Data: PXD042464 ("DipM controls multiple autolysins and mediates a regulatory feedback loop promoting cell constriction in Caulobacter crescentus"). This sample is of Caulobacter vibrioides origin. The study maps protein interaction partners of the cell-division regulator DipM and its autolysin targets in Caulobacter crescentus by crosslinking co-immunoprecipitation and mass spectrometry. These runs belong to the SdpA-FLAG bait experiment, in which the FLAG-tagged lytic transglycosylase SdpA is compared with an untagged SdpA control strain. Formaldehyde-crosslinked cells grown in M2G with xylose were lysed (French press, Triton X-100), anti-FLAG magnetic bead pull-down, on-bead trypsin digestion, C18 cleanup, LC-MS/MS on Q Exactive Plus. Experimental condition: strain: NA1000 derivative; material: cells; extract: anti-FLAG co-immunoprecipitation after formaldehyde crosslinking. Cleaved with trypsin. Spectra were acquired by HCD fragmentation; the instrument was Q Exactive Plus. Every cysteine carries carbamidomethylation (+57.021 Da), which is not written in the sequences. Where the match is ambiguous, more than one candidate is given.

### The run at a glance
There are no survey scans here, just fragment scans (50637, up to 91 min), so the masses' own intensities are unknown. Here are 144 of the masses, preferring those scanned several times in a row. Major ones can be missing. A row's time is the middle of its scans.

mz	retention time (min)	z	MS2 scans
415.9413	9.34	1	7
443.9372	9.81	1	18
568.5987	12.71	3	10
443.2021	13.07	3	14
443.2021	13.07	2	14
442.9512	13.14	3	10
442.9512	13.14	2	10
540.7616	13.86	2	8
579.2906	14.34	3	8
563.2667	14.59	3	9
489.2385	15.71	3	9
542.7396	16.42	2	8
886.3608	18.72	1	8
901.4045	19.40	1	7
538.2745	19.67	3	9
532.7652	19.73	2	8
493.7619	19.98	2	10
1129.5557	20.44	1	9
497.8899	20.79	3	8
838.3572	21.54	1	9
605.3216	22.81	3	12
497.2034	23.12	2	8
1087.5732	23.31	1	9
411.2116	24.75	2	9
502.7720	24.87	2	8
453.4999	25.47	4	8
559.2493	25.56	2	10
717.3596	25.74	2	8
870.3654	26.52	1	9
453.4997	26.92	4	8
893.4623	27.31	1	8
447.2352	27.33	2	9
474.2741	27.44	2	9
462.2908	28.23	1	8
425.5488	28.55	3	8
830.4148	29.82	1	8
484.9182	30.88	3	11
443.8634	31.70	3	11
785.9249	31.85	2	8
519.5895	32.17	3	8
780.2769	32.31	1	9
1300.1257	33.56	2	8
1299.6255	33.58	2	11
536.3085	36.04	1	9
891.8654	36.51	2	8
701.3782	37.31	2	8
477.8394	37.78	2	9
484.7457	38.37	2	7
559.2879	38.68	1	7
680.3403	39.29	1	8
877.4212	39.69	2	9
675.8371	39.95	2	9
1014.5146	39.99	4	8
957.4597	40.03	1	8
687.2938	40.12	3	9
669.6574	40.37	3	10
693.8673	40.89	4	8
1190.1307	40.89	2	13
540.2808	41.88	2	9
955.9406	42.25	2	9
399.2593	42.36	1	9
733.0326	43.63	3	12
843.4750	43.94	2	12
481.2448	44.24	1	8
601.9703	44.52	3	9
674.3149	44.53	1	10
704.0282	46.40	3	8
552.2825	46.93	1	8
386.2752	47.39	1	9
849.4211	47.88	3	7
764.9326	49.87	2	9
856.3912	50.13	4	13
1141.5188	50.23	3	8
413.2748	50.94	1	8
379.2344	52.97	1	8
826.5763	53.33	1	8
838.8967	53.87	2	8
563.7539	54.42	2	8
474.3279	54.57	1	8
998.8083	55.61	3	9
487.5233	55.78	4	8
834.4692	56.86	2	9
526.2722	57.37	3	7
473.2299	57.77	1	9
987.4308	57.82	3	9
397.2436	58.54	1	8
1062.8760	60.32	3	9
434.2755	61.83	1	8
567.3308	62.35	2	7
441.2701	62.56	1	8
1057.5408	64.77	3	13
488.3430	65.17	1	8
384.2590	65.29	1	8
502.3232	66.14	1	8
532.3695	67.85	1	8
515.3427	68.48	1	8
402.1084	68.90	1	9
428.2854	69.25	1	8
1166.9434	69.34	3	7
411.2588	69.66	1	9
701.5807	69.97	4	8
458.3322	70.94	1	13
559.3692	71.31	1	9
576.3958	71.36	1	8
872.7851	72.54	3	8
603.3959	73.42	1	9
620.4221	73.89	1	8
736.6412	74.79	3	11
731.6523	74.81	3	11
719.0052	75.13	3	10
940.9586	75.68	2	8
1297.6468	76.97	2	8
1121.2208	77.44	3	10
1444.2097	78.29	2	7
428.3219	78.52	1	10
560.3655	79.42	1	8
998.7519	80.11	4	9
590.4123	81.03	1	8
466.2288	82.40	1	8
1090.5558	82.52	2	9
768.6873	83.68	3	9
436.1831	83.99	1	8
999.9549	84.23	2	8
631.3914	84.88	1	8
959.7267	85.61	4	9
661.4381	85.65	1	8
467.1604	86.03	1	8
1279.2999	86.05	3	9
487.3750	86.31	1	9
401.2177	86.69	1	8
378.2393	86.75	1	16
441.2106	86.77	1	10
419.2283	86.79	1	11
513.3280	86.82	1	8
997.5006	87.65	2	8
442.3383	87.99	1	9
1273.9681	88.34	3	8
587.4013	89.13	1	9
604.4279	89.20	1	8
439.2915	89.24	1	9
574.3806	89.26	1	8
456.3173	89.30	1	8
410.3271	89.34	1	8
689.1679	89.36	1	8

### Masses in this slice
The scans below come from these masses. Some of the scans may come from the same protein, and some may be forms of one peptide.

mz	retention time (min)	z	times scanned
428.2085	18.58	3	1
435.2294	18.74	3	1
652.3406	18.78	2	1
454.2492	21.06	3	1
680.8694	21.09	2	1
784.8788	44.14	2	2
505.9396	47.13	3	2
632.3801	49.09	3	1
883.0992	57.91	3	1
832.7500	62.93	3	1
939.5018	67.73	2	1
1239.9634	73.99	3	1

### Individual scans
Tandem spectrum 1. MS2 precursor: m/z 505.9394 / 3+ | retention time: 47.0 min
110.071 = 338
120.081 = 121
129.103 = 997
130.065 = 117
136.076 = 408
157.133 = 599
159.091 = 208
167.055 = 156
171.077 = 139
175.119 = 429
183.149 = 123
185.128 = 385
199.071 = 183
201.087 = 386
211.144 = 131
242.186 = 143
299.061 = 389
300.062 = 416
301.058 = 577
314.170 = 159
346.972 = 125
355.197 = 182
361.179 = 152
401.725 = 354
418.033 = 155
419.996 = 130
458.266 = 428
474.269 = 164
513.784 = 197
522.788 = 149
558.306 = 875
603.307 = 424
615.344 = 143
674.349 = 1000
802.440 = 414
Annotated peaks:
175.119,y(1)
361.179,y(3)
474.269,y(4)
603.307,y(5)
674.349,y(6)
802.440,y(7)
401.725,y(7)++
458.266,y(8)++
522.788,y(9)++
558.306,y(10)++
513.784,y(9)-H2O++
199.071,b(2)-H2O
157.133,internal-AL-CO
185.128,internal-AL
201.087,internal-AE
242.186,internal-LK
314.170,internal-LAE
Candidate: ESALAELKAELGER, 0.99

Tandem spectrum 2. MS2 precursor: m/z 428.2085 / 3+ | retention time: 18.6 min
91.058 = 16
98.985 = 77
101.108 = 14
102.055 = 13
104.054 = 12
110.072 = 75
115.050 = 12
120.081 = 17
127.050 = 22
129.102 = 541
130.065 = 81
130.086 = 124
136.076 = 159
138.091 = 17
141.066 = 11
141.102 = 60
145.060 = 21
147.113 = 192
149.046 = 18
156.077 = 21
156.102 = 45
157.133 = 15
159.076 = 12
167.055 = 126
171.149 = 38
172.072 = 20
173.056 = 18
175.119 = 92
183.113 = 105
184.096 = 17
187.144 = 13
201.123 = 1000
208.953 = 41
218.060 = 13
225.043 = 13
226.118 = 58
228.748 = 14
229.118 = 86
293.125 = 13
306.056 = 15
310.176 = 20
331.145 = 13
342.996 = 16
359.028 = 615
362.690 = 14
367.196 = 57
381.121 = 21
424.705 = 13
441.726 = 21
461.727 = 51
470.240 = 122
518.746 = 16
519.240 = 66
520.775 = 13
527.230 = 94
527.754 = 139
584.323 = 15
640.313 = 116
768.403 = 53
Annotated peaks:
147.113,y(1)
310.176,y(2)
367.196,y(3)
527.230,y(4)
640.313,y(5)
768.403,y(6)
441.726,y(7)++
470.240,y(8)++
527.754,y(9)++
229.118,b(2)
129.102,y(1)-H2O
130.086,y(1)-NH3
461.727,y(8)-NH3++
518.746,y(9)-H2O++
519.240,y(9)-NH3++
201.123,a(2)
145.060,internal-DG-CO
172.072,internal-GN
173.056,internal-DG
218.060,internal-CG
331.145,internal-LCG
381.121,internal-CGY
101.108,K immonium
136.076,Y immonium
Candidate: DLDGNKLCGYK, 0.99

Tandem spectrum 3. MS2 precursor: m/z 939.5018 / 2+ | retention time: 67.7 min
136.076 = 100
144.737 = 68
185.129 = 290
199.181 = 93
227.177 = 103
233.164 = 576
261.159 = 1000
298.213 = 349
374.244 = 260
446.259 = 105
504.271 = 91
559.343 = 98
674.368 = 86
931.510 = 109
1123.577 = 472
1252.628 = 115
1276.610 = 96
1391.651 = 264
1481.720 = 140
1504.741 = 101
Annotated peaks:
504.271,y(4)
1123.577,y(9)
1252.628,y(10)
1481.720,y(12)
185.129,b(2)
298.213,b(3)
Candidate: IALVTQEPFLFDDTIR, 0.90

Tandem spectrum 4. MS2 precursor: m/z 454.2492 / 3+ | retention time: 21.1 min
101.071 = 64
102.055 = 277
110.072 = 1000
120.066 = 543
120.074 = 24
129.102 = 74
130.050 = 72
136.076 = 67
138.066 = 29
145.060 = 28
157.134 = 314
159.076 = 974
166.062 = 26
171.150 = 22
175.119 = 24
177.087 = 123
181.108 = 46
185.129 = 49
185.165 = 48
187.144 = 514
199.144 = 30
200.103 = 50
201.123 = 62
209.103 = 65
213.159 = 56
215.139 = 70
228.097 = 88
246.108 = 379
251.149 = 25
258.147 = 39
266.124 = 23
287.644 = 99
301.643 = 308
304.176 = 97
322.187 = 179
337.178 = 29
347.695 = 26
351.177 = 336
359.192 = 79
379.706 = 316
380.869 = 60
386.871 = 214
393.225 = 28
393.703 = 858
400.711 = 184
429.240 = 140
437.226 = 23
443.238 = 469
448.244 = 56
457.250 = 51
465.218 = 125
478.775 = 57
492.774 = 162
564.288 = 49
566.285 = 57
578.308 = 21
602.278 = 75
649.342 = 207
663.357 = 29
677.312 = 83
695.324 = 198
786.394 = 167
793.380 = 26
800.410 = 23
Annotated peaks:
120.066,y(1)
177.087,y(2)
185.129,b(2)
322.187,b(3)
393.225,b(4)
578.308,b(6)
649.342,b(7)
786.394,b(8)
393.703,b(8)++
443.238,b(9)++
492.774,b(10)++
102.055,y(1)-H2O
159.076,y(2)-H2O
246.108,y(3)-H2O
359.192,y(4)-H2O
347.695,y(7)-H2O++
304.176,b(3)-H2O
157.134,a(2)
448.244,parent-H2O+++
145.060,internal-SG
171.150,internal-VV-CO
181.108,internal-HA-CO
185.165,internal-VL-CO
199.144,internal-VV
200.103,internal-AQ
201.123,internal-LS
209.103,internal-HA
213.159,internal-VL
251.149,internal-LH
258.147,internal-LSG
266.124,internal-GAH
101.071,Q immonium
110.072,H immonium
Candidate: ALHAQGAHVVLSGT, 0.99

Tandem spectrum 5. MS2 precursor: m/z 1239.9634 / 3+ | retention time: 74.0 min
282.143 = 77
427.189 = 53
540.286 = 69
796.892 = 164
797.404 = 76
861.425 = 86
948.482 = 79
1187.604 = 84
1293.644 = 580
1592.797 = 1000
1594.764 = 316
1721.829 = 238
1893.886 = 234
Annotated peaks:
948.482,y(10)
1293.644,y(13)
1592.797,y(16)
796.892,y(16)++
1721.829,y(17)
861.425,y(17)++
1893.886,y(19)
427.189,b(5)-H2O
540.286,b(6)-H2O
Candidate: GAQSTLWGSQAVGGVVNIVTAEPTTPFTSSLSAEAGAR, 0.60 or none of these, 0.40

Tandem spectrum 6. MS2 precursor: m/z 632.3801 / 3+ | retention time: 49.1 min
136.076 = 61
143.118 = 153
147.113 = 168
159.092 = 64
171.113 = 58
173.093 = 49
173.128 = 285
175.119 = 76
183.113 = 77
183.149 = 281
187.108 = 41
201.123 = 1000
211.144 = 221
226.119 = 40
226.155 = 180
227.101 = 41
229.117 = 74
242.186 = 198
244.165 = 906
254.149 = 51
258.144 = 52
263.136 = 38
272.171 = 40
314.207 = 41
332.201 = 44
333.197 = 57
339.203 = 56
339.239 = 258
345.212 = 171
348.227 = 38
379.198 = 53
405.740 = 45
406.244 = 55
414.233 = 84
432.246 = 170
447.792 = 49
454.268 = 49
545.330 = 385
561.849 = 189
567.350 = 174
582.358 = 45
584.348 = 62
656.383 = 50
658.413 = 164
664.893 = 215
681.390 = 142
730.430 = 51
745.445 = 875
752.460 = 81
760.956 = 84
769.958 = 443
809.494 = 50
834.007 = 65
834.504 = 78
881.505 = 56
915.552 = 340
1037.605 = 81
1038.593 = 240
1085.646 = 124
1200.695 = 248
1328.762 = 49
Annotated peaks: no ion series assigned
Candidate: unknown

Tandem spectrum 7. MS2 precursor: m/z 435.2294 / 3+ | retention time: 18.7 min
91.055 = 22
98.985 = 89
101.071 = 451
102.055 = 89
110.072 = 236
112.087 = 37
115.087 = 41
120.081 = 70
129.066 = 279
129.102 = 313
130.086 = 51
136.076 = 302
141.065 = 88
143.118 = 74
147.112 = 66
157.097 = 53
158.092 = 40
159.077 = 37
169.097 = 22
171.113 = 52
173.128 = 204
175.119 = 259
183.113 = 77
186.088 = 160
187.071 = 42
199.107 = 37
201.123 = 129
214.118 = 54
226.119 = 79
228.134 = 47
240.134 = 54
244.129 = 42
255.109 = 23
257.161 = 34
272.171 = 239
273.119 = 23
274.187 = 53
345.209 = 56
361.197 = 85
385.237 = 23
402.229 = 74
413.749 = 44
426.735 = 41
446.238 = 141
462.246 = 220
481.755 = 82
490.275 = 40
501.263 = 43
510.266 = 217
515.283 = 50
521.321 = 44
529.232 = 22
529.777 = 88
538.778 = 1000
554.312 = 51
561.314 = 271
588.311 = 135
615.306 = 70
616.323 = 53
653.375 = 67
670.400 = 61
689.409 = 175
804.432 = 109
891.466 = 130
Annotated peaks:
175.119,y(1)
361.197,y(2)
462.246,y(3)
561.314,y(4)
689.409,y(5)
345.209,y(5)++
804.432,y(6)
891.466,y(7)
446.238,y(7)++
481.755,y(8)++
510.266,y(9)++
538.778,y(10)++
588.311,y(11)++
129.066,b(2)
228.134,b(3)
158.092,y(1)-NH3
501.263,y(9)-H2O++
529.777,y(10)-H2O++
101.071,a(2)
129.102,internal-VG-CO
141.065,internal-AS-H2O
143.118,internal-AV-CO
157.097,internal-VG
159.077,internal-AS
171.113,internal-AV
173.128,internal-VT-CO
183.113,internal-VT-H2O
186.088,internal-GGA
201.123,internal-VT
214.118,internal-VGG
244.129,internal-DK
273.119,internal-GGAS
112.087,R-NH3 immonium
Candidate: GAVGGASDKVTWR, 0.99

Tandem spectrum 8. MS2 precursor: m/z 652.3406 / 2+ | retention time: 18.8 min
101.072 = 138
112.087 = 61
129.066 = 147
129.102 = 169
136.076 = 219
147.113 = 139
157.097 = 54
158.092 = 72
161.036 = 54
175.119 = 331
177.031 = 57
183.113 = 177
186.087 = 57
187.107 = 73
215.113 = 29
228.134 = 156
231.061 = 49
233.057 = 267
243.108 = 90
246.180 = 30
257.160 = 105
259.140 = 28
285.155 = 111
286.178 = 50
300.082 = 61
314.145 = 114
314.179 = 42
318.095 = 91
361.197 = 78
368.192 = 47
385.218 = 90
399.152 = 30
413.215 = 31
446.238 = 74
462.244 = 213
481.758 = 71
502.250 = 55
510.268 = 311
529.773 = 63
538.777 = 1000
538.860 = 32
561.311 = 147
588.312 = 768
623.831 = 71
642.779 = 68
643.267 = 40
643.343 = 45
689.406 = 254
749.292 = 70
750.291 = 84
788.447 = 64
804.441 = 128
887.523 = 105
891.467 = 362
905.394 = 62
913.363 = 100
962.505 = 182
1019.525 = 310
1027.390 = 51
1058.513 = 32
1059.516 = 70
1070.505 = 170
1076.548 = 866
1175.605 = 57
The same neutral mass as scan 7, at another charge and at about the same time. Recurring here: that scan's y(5), y(6), y(7), y(7)++, y(8)++, y(9)++, y(10)++ and y(11)++.
Annotated peaks:
175.119,y(1)
361.197,y(2)
462.244,y(3)
561.311,y(4)
689.406,y(5)
804.441,y(6)
891.467,y(7)
446.238,y(7)++
962.505,y(8)
481.758,y(8)++
1019.525,y(9)
510.268,y(9)++
1076.548,y(10)
538.777,y(10)++
1175.605,y(11)
588.312,y(11)++
623.831,y(12)++
129.066,b(2)
228.134,b(3)
285.155,b(4)
413.215,b(6)
158.092,y(1)-NH3
1059.516,y(10)-NH3
529.773,y(10)-H2O++
101.072,a(2)
257.160,a(4)
385.218,a(6)
643.343,parent-H2O++
129.102,internal-VG-CO
157.097,internal-VG
186.087,internal-GGA
112.087,R-NH3 immonium
Candidate: GAVGGASDKVTWR, 0.99

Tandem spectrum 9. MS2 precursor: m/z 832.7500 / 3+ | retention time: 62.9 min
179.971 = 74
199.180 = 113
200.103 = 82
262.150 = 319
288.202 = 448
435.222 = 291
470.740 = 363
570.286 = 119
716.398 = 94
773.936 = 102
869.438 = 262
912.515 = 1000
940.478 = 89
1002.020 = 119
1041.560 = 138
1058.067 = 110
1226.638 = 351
Annotated peaks:
288.202,y(2)
716.398,y(6)
912.515,y(8)
1041.560,y(9)
1226.638,y(11)
869.438,b(9)
940.478,b(10)
200.103,internal-QA
Candidate: TPEQALSAAAQAMGQEPVIEADLR, 0.90

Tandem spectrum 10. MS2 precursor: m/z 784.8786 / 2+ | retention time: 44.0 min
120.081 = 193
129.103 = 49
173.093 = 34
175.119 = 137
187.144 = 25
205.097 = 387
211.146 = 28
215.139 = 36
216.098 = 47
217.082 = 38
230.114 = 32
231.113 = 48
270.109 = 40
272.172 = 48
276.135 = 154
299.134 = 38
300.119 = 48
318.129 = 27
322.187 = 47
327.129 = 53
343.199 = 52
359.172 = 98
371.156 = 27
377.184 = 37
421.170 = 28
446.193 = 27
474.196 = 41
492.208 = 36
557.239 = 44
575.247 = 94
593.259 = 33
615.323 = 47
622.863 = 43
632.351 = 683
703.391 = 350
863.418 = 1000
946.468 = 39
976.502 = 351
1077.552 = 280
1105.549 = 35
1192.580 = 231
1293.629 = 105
Annotated peaks:
175.119,y(1)
322.187,y(2)
632.351,y(6)
703.391,y(7)
863.418,y(8)
976.502,y(9)
1077.552,y(10)
1192.580,y(11)
1293.629,y(12)
205.097,b(2)
276.135,b(3)
377.184,b(4)
492.208,b(5)
593.259,b(6)
615.323,y(6)-NH3
359.172,b(4)-H2O
474.196,b(5)-H2O
575.247,b(6)-H2O
173.093,internal-AT
187.144,internal-TI-CO
215.139,internal-TI
217.082,internal-TD
230.114,internal-GAT
300.119,internal-TDT-H2O
318.129,internal-TDT
120.081,F immonium
Candidate: FGATDTICAPGGVFR, 0.99

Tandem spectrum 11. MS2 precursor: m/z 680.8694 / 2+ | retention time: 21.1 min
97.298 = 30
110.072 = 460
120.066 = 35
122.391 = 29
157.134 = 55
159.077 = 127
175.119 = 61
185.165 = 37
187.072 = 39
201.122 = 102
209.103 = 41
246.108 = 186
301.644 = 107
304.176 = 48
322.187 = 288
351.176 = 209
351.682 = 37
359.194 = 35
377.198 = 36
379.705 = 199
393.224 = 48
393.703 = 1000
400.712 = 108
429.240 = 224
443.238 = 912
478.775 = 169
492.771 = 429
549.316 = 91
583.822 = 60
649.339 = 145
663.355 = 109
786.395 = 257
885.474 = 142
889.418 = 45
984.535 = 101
The same neutral mass as scan 4, at another charge and at about the same time. Recurring here: that scan's b(3), b(4), b(7), b(8), b(8)++, b(9)++, b(10)++ and y(1).
Annotated peaks:
120.066,y(1)
377.198,y(4)
322.187,b(3)
393.224,b(4)
649.339,b(7)
786.395,b(8)
393.703,b(8)++
885.474,b(9)
443.238,b(9)++
984.535,b(10)
492.771,b(10)++
549.316,b(11)++
159.077,y(2)-H2O
246.108,y(3)-H2O
359.194,y(4)-H2O
304.176,b(3)-H2O
583.822,b(12)-H2O++
157.134,a(2)
201.122,internal-LS
209.103,internal-HA
110.072,H immonium
Candidate: ALHAQGAHVVLSGT, 0.99

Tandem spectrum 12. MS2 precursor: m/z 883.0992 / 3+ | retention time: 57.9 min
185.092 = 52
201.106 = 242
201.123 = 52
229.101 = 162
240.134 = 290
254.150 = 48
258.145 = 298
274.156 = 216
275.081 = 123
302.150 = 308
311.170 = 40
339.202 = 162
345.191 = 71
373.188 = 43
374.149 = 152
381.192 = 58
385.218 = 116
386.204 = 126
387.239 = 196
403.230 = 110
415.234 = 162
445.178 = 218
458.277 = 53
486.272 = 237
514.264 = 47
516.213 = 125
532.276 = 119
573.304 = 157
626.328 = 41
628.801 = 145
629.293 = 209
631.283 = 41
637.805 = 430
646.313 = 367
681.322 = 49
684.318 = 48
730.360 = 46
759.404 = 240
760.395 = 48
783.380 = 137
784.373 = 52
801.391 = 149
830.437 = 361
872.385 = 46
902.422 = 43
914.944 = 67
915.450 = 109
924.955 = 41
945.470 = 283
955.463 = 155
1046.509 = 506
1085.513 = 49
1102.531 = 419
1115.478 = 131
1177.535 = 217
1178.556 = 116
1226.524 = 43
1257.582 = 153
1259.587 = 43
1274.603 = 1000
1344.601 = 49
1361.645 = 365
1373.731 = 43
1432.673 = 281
Annotated peaks:
403.230,y(3)
532.276,y(4)
646.313,y(5)
759.404,y(6)
830.437,y(7)
945.470,y(8)
1046.509,y(9)
1177.535,y(10)
1274.603,y(11)
637.805,y(11)++
1361.645,y(12)
681.322,y(12)++
1432.673,y(13)
258.145,b(3)
631.283,b(6)
730.360,b(7)
801.391,b(8)
955.463,b(10)
1102.531,b(11)
385.218,y(3)-H2O
386.204,y(3)-NH3
514.264,y(4)-H2O
629.293,y(5)-NH3
1257.582,y(11)-NH3
628.801,y(11)-H2O++
1344.601,y(12)-NH3
914.944,y(17)-H2O++
915.450,y(17)-NH3++
240.134,b(3)-H2O
339.202,b(4)-H2O
783.380,b(8)-H2O
784.373,b(8)-NH3
1085.513,b(11)-NH3
185.092,internal-SP
201.106,internal-PM-CO
201.123,internal-VT
229.101,internal-PM
275.081,internal-NC
302.150,internal-PGF
373.188,internal-APGF
374.149,internal-VNC
415.234,internal-PGFI
445.178,internal-PMTD
486.272,internal-PGFIA
516.213,internal-PMTDA
573.304,internal-PGFIAS
Candidate: GVTVNCVAPGFIASPMTDALNEQQK, 0.99

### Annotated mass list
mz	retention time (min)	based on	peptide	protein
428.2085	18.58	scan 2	DLDGNKLCGYK	Glyoxalase family protein (A0A0H3C5B2)
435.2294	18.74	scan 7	GAVGGASDKVTWR	Vitamin B12 receptor (A0A0H3C7I0)
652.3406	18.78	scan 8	GAVGGASDKVTWR	Vitamin B12 receptor (A0A0H3C7I0)
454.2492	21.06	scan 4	ALHAQGAHVVLSGT	3-oxoacyl-[acyl-carrier-protein] reductase (A0A0H3C8Q3)
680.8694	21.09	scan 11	ALHAQGAHVVLSGT	3-oxoacyl-[acyl-carrier-protein] reductase (A0A0H3C8Q3)
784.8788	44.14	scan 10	FGATDTICAPGGVFR	Vitamin B12 receptor (A0A0H3C7I0)
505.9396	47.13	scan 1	ESALAELKAELGER	3-oxoacyl-[acyl-carrier-protein] reductase (A0A0H3C8Q3)
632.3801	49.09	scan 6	not assigned	-
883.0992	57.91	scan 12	GVTVNCVAPGFIASPMTDALNEQQK	3-oxoacyl-[acyl-carrier-protein] reductase (A0A0H3C8Q3)
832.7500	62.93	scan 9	TPEQALSAAAQAMGQEPVIEADLR	DUF2125 domain-containing protein (A0A0H3CBR5)
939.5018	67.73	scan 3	IALVTQEPFLFDDTIR	Phospholipid-lipopolysaccharide ABC transporter (A0A0H3C504)
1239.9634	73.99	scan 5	GAQSTLWGSQAVGGVVNIVTAEPTTPFTSSLSAEAGAR (uncertain)	Vitamin B12 receptor (A0A0H3C7I0), if the peptide is right

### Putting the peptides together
- Scans 1, 4, 11 and 12: 3 peptides of 3-oxoacyl-[acyl-carrier-protein] reductase (CCNA_01747, A0A0H3C8Q3). These scans cover residues 25-38, 40-53 and 175-199 of its 246 residues.
- Scans 7, 8 and 10: 2 peptides of Vitamin B12 receptor (CCNA_01826, A0A0H3C7I0). These scans cover residues 193-205 and 491-505 of its 650 residues. Scan 5 may belong here too.